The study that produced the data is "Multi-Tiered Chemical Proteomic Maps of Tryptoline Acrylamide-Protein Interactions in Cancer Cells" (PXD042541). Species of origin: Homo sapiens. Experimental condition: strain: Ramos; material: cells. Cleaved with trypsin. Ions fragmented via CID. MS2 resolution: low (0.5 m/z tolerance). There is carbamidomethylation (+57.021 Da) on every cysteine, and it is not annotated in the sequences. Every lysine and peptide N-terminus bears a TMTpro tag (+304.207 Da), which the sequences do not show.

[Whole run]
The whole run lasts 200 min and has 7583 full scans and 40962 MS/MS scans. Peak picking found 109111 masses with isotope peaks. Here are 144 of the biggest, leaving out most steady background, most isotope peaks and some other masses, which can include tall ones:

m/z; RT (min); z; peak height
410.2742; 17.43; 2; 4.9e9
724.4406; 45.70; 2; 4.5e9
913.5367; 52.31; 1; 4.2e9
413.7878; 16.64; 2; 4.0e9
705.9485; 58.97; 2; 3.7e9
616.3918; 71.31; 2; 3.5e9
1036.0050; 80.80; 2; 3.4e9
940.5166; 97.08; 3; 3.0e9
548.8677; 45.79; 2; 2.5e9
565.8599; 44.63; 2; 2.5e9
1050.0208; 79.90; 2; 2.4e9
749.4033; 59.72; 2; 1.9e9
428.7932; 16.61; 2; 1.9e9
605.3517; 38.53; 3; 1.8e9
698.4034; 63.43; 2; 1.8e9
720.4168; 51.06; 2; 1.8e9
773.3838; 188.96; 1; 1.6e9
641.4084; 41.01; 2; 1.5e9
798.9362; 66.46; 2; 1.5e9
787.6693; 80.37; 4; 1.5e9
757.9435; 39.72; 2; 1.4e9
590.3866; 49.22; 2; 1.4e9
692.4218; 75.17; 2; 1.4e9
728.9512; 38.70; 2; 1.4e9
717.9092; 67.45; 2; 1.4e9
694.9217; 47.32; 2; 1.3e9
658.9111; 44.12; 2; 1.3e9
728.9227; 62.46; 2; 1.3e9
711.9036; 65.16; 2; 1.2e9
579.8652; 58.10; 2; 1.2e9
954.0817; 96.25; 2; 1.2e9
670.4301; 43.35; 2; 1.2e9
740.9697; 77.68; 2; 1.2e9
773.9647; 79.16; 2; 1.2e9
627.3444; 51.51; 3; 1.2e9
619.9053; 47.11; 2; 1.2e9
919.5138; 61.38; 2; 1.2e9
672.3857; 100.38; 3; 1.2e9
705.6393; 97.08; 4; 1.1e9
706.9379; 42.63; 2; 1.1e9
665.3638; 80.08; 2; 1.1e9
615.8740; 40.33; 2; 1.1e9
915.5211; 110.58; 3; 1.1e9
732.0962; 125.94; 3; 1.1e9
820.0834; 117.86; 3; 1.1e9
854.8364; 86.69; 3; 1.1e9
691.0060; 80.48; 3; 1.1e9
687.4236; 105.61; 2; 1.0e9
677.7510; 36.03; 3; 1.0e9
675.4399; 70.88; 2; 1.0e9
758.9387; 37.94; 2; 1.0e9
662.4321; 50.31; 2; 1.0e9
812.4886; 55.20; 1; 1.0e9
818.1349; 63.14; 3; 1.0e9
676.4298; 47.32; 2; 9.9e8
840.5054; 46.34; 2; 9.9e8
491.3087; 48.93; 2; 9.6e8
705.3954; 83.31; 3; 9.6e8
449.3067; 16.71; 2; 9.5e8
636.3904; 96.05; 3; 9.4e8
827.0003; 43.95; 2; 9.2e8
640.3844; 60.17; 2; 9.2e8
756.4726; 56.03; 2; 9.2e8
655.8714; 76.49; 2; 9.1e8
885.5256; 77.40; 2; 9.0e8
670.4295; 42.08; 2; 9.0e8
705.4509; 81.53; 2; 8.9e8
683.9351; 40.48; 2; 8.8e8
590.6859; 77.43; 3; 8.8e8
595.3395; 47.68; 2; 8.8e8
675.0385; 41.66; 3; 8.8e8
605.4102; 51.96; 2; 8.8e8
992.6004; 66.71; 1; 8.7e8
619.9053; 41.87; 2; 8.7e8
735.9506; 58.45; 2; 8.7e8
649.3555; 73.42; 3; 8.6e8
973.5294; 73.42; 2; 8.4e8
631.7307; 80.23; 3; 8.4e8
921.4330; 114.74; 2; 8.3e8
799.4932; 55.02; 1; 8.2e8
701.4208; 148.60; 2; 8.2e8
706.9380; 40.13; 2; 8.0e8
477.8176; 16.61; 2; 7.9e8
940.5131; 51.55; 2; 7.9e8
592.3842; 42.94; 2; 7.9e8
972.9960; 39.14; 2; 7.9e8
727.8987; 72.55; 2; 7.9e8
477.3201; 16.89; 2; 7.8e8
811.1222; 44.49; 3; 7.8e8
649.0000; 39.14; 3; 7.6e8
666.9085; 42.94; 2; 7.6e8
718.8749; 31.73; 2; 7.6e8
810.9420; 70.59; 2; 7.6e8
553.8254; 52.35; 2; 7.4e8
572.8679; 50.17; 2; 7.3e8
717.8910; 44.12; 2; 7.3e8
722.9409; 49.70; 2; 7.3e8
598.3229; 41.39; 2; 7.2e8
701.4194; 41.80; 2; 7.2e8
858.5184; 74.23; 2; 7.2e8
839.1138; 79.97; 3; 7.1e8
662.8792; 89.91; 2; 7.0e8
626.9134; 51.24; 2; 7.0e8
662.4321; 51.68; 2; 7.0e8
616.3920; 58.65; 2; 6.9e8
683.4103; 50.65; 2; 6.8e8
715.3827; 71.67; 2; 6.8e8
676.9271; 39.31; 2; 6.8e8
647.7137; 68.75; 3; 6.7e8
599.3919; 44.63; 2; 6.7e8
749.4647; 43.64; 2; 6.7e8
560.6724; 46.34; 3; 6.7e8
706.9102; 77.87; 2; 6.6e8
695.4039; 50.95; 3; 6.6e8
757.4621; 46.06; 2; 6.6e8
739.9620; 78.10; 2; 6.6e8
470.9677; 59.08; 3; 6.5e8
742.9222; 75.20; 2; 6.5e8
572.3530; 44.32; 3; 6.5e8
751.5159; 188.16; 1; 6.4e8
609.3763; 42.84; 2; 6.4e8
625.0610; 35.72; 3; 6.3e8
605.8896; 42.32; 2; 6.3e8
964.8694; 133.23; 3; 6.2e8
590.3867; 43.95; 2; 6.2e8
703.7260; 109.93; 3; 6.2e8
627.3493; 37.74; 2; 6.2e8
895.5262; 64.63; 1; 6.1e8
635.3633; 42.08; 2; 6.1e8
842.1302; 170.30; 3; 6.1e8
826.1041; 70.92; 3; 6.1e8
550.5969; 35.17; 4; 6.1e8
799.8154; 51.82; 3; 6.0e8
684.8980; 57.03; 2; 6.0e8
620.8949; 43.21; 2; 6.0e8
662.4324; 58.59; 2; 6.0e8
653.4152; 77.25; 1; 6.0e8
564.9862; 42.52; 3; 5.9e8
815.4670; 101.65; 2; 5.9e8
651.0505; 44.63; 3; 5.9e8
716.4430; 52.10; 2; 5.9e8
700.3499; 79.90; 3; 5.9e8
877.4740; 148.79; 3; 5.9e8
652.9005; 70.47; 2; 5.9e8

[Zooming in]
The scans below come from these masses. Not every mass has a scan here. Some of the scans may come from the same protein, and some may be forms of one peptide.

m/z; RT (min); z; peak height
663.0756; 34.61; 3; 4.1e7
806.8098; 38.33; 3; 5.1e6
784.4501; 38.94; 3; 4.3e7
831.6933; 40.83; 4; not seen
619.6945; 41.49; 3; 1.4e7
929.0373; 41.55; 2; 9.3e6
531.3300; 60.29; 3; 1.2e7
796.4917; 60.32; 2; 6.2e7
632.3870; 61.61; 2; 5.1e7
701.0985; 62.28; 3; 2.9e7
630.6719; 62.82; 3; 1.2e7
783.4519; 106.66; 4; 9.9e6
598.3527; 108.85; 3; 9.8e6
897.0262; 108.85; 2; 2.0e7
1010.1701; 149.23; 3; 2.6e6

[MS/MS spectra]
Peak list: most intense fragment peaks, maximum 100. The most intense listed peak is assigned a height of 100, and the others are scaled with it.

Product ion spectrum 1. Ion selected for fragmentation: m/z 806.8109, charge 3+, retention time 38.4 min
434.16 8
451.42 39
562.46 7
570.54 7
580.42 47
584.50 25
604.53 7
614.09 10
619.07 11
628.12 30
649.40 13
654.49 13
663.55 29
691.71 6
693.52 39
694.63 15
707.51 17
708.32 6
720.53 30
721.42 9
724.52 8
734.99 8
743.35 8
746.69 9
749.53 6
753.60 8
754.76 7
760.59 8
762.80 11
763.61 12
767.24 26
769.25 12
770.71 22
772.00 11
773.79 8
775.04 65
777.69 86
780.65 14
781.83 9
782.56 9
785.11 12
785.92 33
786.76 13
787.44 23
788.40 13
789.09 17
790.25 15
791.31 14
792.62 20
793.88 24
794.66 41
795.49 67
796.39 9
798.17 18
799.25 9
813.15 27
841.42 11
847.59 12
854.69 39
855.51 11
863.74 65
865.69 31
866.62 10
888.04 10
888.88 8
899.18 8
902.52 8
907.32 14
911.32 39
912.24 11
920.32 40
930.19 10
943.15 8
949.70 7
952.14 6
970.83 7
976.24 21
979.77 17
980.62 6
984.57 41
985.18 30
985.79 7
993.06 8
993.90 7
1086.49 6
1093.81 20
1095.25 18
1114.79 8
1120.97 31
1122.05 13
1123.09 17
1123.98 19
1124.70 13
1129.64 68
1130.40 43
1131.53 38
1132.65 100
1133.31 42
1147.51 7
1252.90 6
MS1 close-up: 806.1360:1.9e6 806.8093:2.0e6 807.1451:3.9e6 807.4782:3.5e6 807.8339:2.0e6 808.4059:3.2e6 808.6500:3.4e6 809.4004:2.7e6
Suggested sequence: EKTSLSANNATLEK [confident]
Fragment matches: 451.42 y1, 562.46 y2-H2O, 580.42 y2, 584.50 b5 2+, 628.12 b6 2+, 654.49 b7-H2O 2+, 663.55 b7 2+, 693.52 y3, 694.63 y3 isotope, 720.53 b8 2+, 777.69 b9 2+, 794.66 y4, 813.15 b10 2+, 847.59 y5-H2O, 854.69 b11-H2O 2+, 863.74 b11 2+, 865.69 y5, 920.32 b12 2+, 949.70 b3-H2O, 979.77 y6, 980.62 y6 isotope, 984.57 b13 2+, 1093.81 y7

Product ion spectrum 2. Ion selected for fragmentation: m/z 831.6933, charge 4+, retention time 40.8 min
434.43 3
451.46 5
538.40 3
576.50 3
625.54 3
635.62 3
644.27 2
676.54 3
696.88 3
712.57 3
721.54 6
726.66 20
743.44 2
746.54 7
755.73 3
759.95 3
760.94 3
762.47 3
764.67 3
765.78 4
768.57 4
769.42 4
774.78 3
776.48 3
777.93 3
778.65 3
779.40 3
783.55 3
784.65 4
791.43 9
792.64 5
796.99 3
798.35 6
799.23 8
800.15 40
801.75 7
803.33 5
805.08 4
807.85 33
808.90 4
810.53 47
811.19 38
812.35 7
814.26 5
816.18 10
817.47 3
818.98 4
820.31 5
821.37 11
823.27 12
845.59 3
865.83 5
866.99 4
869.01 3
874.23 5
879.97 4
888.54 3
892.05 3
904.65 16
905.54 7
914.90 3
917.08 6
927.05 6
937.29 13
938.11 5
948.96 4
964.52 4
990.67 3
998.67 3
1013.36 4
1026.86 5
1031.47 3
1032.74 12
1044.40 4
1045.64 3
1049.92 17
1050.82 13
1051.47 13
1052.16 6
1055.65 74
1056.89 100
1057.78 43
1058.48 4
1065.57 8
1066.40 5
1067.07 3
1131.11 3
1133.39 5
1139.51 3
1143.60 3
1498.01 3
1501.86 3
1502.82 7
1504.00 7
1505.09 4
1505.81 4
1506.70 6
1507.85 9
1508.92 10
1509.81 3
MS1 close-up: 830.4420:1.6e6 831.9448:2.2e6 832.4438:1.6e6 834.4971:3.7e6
Suggested sequence: no peptide assigned

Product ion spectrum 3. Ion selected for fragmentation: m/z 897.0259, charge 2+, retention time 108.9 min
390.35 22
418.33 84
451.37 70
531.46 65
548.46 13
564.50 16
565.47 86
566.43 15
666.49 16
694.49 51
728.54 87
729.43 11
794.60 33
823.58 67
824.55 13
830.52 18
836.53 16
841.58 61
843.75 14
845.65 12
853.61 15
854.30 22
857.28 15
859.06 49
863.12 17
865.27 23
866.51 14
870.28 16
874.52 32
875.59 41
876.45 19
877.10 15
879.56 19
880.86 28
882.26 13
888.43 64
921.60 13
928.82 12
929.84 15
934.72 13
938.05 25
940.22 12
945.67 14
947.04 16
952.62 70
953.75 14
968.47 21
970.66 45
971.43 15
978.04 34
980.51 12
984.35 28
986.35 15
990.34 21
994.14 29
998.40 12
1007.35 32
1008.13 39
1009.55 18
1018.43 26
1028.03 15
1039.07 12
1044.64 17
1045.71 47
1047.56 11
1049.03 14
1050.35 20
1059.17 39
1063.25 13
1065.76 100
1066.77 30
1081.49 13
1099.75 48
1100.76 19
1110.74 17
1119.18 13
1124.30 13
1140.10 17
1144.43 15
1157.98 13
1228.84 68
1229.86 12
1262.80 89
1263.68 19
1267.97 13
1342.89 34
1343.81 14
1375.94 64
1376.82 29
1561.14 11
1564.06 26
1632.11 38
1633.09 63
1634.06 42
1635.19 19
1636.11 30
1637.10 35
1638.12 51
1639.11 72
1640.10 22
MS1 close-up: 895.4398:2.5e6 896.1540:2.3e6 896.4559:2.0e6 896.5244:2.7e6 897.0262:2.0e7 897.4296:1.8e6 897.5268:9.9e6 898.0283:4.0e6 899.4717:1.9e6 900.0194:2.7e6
Suggested sequence: LLYEELYNK [confident]
Fragment matches: 390.35 a1, 418.33 b1, 451.37 y1, 531.46 b2, 548.46 y2-NH3, 565.47 y2, 566.43 y2 isotope, 666.49 a3, 694.49 b3, 728.54 y3, 729.43 y3 isotope, 823.58 b4, 841.58 y4, 888.43 precursor-H2O 2+, 934.72 b5-H2O, 952.62 b5, 953.75 b5 isotope, 970.66 y5, 1065.76 b6, 1066.77 b6 isotope, 1099.75 y6, 1100.76 y6 isotope, 1228.84 b7, 1229.86 b7 isotope, 1262.80 y7, 1263.68 y7 isotope, 1342.89 b8, 1343.81 b8 isotope, 1375.94 y8, 1376.82 y8 isotope

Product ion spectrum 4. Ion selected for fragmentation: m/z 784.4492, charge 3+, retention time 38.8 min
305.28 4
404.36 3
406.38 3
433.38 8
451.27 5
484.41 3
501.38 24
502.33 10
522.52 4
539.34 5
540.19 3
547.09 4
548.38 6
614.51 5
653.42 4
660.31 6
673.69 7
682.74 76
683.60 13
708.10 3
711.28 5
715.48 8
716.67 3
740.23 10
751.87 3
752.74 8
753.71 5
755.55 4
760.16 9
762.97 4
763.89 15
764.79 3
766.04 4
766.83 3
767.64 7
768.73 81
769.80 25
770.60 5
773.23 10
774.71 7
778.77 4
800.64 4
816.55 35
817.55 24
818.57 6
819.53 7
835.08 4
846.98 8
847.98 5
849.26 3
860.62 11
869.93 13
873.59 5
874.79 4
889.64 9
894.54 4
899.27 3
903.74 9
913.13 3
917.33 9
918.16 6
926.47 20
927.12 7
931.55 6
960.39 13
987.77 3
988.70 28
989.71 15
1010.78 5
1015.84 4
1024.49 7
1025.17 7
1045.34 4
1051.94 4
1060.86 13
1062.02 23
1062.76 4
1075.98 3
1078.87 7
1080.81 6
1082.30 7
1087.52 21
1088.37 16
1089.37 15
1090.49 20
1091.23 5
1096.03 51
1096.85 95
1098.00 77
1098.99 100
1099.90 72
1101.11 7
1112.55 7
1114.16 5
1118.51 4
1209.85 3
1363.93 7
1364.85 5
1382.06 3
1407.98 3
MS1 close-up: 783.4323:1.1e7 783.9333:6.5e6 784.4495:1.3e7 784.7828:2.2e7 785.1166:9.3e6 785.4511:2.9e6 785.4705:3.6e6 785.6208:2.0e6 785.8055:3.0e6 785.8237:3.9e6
Suggested sequence: QNLNVDKDTTLPASAR [confident]
Fragment matches: 404.36 y4, 433.38 b1, 501.38 y5, 502.33 y5 isotope, 614.51 y6, 682.74 y10 2+, 715.48 y7, 716.67 y7 isotope, 740.23 y11 2+, 768.73 b8 2+, 816.55 y8, 817.55 y8 isotope, 860.62 b10-H2O 2+, 869.93 b10 2+, 873.59 b5, 917.33 b11-H2O 2+, 926.47 b11 2+, 931.55 y9, 960.39 y15 2+, 988.70 b6, 989.71 b6 isotope, 1363.93 y10, 1364.85 y10 isotope

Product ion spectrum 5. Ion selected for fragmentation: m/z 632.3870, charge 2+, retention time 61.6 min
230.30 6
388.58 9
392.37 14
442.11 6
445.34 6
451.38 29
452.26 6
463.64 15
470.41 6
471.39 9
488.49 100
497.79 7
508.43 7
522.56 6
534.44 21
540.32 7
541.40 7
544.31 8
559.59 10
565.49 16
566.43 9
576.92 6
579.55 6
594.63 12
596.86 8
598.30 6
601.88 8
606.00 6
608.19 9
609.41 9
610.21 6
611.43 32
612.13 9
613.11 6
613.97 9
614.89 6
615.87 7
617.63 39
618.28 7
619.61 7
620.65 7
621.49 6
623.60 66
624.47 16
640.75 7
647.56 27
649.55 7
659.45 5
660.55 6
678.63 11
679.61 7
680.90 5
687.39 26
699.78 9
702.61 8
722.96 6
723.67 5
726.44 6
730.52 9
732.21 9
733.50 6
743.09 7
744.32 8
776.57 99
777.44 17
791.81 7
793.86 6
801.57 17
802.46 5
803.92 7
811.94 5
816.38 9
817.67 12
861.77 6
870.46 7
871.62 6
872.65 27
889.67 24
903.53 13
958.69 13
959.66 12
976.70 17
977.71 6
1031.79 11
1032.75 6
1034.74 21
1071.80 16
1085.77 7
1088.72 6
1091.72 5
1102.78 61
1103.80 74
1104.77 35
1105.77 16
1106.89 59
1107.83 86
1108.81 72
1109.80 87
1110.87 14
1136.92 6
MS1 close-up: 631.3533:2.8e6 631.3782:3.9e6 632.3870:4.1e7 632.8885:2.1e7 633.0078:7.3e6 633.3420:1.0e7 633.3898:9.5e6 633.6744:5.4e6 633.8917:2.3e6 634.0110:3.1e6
Suggested sequence: SAALEISLR [confident]
Fragment matches: 392.37 b1, 445.34 b2-H2O, 470.41 y4-H2O, 471.39 y4-NH3, 488.49 y4, 534.44 b3, 617.63 y5, 623.60 precursor-H2O 2+, 647.56 b4, 730.52 y6, 776.57 b5, 777.44 b5 isotope, 801.57 y7, 802.46 y7 isotope, 872.65 y8, 889.67 b6, 958.69 b7-H2O, 976.70 b7, 977.71 b7 isotope, 1071.80 b8-H2O

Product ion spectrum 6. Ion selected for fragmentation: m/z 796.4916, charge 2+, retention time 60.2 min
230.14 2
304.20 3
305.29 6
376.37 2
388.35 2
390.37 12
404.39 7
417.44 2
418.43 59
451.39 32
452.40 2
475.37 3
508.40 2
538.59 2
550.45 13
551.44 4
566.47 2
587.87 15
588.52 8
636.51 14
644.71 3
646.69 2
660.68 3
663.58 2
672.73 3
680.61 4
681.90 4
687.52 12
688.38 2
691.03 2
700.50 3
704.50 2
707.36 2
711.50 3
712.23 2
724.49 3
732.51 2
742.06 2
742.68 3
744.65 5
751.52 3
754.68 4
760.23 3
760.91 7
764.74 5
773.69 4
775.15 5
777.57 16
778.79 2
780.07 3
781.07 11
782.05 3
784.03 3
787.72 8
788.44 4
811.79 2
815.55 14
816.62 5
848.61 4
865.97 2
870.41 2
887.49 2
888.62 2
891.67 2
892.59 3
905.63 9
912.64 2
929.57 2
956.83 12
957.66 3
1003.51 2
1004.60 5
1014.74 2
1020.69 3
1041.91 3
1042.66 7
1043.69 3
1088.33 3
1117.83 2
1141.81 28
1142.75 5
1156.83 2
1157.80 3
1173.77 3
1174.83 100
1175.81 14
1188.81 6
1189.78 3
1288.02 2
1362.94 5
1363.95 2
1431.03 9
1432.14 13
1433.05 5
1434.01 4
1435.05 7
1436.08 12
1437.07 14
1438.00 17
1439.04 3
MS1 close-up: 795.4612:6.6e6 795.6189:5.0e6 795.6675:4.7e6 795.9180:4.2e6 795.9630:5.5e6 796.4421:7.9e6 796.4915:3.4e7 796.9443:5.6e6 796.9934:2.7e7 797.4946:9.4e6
Suggested sequence: LPGQDNLVK [confident]
Fragment matches: 390.37 a1, 418.43 b1, 451.39 y1, 452.40 y1 isotope, 550.45 y2, 551.44 y2 isotope, 587.87 y8 2+, 663.58 y3, 700.50 b4, 777.57 y4, 787.72 precursor-H2O 2+, 815.55 b5, 816.62 b5 isotope, 892.59 y5, 929.57 b6, 1020.69 y6, 1042.66 b7, 1043.69 b7 isotope, 1141.81 b8, 1142.75 b8 isotope, 1156.83 y8-H2O, 1157.80 y8-NH3, 1174.83 y8, 1175.81 y8 isotope

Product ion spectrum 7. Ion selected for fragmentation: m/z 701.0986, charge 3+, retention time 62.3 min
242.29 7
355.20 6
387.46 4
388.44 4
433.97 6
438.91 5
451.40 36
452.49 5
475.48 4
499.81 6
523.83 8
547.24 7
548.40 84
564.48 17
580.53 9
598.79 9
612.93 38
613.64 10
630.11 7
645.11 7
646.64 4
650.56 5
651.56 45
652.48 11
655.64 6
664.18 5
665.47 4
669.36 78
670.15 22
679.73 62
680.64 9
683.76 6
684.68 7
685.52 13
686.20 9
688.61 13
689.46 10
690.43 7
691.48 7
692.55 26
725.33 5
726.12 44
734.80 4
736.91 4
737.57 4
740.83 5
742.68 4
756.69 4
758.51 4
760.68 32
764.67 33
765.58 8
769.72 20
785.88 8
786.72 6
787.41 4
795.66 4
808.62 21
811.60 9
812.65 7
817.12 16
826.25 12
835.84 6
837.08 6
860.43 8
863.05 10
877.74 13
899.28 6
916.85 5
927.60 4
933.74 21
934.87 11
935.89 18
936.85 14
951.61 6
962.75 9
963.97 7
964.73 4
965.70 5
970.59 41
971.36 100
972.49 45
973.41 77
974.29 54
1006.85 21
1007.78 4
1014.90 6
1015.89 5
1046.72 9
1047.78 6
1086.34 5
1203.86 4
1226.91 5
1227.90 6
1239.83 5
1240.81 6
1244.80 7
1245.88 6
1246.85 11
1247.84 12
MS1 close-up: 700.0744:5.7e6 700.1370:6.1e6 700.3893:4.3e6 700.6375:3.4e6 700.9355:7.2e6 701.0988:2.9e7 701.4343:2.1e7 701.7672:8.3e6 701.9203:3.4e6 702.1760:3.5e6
Suggested sequence: EKNDEILSLK [confident]
Fragment matches: 451.40 y1, 452.49 y1 isotope, 548.40 b4 2+, 564.48 y2, 612.93 b5 2+, 651.56 y3, 652.48 y3 isotope, 669.36 b6 2+, 726.12 b7 2+, 760.68 b8-H2O 2+, 764.67 y4, 765.58 y4 isotope, 769.72 b8 2+, 817.12 b9-H2O 2+, 826.25 b9 2+, 877.74 y5, 962.75 b3-H2O, 1006.85 y6, 1007.78 y6 isotope

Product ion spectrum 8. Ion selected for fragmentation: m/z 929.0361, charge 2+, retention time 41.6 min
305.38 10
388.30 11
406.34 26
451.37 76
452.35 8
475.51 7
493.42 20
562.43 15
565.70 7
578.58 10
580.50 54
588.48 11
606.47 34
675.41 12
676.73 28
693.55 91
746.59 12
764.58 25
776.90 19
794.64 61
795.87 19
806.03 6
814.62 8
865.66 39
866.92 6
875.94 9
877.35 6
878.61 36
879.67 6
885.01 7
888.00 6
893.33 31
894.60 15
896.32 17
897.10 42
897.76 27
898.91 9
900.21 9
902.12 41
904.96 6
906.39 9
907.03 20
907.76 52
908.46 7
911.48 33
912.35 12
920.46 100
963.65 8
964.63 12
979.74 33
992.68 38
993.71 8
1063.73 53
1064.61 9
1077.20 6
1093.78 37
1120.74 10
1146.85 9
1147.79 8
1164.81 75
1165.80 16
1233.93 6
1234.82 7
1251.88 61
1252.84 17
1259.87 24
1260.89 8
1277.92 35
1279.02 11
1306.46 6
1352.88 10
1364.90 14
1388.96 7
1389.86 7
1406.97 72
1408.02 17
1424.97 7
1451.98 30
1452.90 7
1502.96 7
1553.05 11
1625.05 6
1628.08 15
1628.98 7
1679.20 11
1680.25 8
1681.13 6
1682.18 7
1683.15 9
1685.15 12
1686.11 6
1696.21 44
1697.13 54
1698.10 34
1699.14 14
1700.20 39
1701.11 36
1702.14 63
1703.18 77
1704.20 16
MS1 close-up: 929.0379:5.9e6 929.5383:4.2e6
Against scan 1, this peptide measures about 561.35 Da lighter. The peaks in common include that scan's y1, y2, y4, y5, y6 and y7.
Suggested sequence: TSLSANNATLEK [confident]
Fragment matches: 406.34 b1, 451.37 y1, 452.35 y1 isotope, 475.51 b2-H2O, 493.42 b2, 562.43 y2-H2O, 578.58 a3, 580.50 y2, 588.48 b3-H2O, 606.47 b3, 693.55 y3 or b4, 746.59 b5-H2O, 764.58 b5, 794.64 y4, 865.66 y5, 878.61 b6, 879.67 b6 isotope, 920.46 precursor-H2O 2+, 964.63 a7, 979.74 y6, 992.68 b7, 993.71 b7 isotope, 1063.73 b8, 1064.61 b8 isotope, 1093.78 y7, 1146.85 y8-H2O or b9-H2O, 1164.81 y8, 1165.80 y8 isotope, 1233.93 y9-H2O, 1234.82 y9-NH3, 1251.88 y9, 1252.84 y9 isotope, 1259.87 b10-H2O, 1260.89 b10-H2O isotope, 1277.92 b10, 1279.02 b10 isotope, 1364.90 y10, 1388.96 b11-H2O, 1406.97 b11, 1408.02 b11 isotope, 1451.98 y11, 1452.90 y11 isotope

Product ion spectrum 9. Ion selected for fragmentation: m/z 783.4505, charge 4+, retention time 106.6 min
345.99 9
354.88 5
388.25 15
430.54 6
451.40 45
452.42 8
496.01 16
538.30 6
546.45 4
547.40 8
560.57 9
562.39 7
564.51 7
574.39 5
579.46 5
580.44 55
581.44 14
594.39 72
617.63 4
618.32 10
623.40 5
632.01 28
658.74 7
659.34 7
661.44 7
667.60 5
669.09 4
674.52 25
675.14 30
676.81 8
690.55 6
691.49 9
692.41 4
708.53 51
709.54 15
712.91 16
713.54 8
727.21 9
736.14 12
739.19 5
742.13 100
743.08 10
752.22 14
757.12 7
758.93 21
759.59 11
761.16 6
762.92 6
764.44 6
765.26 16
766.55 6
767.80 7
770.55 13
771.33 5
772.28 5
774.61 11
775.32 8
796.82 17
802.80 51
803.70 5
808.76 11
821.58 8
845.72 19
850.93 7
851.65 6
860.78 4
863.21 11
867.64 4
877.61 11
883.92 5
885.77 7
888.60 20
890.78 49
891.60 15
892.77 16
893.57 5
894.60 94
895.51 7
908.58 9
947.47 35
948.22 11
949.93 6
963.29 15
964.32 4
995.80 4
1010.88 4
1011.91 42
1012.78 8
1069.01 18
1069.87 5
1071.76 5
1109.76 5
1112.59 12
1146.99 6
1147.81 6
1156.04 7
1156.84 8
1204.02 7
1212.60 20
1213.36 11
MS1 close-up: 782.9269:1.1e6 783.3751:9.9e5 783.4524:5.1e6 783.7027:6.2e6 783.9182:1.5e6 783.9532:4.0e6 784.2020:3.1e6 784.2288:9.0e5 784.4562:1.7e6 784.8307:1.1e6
Suggested sequence: ALTASEIEDLKLENSSLQEK [confident]
Fragment matches: 451.40 y1, 452.42 y1 isotope, 580.44 y2, 581.44 y2 isotope, 661.44 b4, 674.52 b10 2+, 690.55 y3-H2O, 691.49 y3-NH3, 692.41 y3-NH3 isotope, 708.53 y3, 709.54 y3 isotope, 821.58 y4, 877.61 b6, 890.78 b11 2+, 892.77 y10 2+, 908.58 y5, 947.47 b12 2+, 1011.91 b13 2+, 1069.01 b14 2+, 1109.76 y7, 1112.59 b15 2+, 1212.60 b17 2+

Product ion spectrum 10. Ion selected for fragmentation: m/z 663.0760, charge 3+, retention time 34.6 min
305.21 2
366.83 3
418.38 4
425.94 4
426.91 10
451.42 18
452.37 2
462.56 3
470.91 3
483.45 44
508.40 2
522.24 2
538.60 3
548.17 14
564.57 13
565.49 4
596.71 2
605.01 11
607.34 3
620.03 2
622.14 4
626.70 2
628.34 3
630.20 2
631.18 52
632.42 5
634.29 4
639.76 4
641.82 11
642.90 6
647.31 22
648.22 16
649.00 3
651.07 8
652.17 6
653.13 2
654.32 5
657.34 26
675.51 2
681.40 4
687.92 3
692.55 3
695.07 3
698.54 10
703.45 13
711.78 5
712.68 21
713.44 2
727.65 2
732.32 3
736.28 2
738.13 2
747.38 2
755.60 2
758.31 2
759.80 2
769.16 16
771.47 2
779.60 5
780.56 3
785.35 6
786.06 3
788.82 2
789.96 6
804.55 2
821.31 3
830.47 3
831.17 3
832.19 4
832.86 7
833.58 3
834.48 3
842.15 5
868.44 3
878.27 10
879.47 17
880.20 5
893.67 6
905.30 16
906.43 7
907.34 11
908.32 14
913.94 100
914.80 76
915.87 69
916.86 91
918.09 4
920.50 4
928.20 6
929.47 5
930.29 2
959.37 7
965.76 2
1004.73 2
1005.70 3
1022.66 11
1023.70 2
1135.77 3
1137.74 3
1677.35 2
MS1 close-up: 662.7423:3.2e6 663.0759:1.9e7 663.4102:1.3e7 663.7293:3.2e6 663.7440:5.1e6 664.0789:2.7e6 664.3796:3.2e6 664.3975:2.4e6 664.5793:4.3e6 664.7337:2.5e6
Suggested sequence: LKDENSQLK [confident]
Fragment matches: 418.38 b1, 451.42 y1, 452.37 y1 isotope, 483.45 b3 2+, 548.17 b4 2+, 564.57 y2, 565.49 y2 isotope, 605.01 b5 2+, 657.34 precursor-H2O 3+, 675.51 y3-NH3, 692.55 y3, 703.45 b7-H2O 2+, 712.68 b7 2+, 769.16 b8 2+, 779.60 y4, 780.56 y4 isotope, 893.67 y5, 965.76 b3, 1022.66 y6, 1023.70 y6 isotope, 1137.74 y7

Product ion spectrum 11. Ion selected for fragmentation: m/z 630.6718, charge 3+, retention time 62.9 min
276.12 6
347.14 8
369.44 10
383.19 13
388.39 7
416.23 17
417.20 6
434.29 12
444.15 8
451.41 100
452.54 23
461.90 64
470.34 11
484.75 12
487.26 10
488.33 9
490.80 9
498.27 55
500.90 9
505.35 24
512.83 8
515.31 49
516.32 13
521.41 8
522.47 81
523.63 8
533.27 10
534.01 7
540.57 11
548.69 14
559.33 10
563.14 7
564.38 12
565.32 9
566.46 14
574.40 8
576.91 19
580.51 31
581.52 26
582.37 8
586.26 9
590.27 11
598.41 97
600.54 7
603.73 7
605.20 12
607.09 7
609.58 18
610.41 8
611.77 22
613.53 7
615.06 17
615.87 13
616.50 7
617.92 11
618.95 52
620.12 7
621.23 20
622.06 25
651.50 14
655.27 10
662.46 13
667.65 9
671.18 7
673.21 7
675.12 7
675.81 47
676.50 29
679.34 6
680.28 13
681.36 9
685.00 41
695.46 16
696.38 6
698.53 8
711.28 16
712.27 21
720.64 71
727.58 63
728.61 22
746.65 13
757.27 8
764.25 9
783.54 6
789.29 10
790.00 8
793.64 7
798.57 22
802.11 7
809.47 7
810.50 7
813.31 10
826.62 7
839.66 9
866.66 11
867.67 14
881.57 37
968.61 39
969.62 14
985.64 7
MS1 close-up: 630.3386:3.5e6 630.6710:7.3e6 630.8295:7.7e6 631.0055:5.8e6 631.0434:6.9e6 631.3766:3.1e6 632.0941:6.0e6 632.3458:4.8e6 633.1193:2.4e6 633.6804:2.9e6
Suggested sequence: NEFWSPSSEAK [confident]
Fragment matches: 451.41 y1, 452.54 y1 isotope, 461.90 y6 2+, 484.75 b5 2+, 505.35 y7 2+ or y2-NH3, 522.47 y2, 523.63 y2 isotope, 533.27 b6 2+, 576.91 b7 2+, 598.41 y8 2+, 651.50 y3, 675.81 b9-H2O 2+, 685.00 b9 2+, 695.46 b3, 696.38 b3 isotope, 720.64 b10 2+, 881.57 b4, 968.61 b5, 969.62 b5 isotope

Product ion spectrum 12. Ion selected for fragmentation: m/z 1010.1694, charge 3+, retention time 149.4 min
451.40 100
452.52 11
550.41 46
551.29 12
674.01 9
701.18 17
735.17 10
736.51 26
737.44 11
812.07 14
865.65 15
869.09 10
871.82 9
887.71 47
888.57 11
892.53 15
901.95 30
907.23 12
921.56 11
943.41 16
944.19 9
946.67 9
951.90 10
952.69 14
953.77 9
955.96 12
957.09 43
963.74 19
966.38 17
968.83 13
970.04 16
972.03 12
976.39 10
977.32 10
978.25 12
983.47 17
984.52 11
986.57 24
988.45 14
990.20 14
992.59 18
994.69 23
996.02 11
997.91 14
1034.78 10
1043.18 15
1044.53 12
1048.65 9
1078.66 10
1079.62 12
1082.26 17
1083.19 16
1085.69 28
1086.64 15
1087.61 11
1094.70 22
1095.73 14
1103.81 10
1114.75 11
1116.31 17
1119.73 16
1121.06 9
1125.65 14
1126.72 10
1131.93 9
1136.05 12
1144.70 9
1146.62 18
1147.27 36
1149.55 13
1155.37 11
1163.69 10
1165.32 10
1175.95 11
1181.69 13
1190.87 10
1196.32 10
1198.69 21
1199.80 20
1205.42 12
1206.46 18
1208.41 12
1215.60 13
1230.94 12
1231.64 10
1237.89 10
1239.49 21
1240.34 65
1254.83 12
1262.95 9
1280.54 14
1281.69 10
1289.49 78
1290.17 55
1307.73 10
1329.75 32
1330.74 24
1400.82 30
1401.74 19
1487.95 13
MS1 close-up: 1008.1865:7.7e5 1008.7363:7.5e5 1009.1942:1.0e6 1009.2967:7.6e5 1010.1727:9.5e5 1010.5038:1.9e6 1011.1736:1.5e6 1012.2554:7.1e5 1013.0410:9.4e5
Suggested sequence: MGQDSYVLMASSQAEMEEWVK selected as M+1 [confident]
Fragment matches: 451.40 y1, 452.52 y1 isotope, 550.41 y2, 551.29 y2 isotope, 701.18 b10 2+, 736.51 b4 or y3, 865.65 y4, 887.71 b14 2+, 972.03 y14 2+, 986.57 b6, 994.69 y5, 1082.26 b17 2+, 1085.69 b7, 1086.64 b7 isotope, 1125.65 y6, 1126.72 y6 isotope, 1146.62 y17 2+ or b18 2+, 1181.69 b8-NH3, 1198.69 b8, 1199.80 b8 isotope, 1254.83 y7, 1289.49 b20 2+, 1307.73 y8-H2O, 1329.75 b9, 1330.74 b9 isotope, 1400.82 b10, 1401.74 b10 isotope

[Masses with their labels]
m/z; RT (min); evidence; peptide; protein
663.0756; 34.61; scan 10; LKDENSQLK; HMMR
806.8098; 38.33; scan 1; EKTSLSANNATLEK; HMMR
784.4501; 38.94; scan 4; QNLNVDKDTTLPASAR; HMMR
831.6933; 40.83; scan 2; unknown; -
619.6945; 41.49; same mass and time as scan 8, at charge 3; TSLSANNATLEK; HMMR
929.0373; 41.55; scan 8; TSLSANNATLEK; HMMR
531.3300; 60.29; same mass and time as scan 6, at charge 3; LPGQDNLVK; ARHGAP25
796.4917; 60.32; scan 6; LPGQDNLVK; ARHGAP25
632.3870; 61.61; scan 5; SAALEISLR; ARHGAP25
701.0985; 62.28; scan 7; EKNDEILSLK; HMMR
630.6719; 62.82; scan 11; NEFWSPSSEAK; ARHGAP25
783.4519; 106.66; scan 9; ALTASEIEDLKLENSSLQEK; HMMR
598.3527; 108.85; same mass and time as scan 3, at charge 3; LLYEELYNK; HMMR
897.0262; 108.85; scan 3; LLYEELYNK; HMMR
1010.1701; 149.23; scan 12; MGQDSYVLMASSQAEMEEWVK selected as M+1; ARHGAP25

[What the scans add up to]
- Scans 1, 3, 4, 7, 8, 9 and 10: 7 peptides of Hyaluronan mediated motility receptor (HMMR, O75330). These scans cover residues 52-67, 125-138, 263-272, 464-483, 581-589 and 644-652 of its 724 residues.
- Scans 5, 6, 11 and 12: 4 peptides of Rho GTPase-activating protein 25 (ARHGAP25, P42331). These scans cover residues 124-144, 200-208, 467-477 and 603-611 of its 645 residues.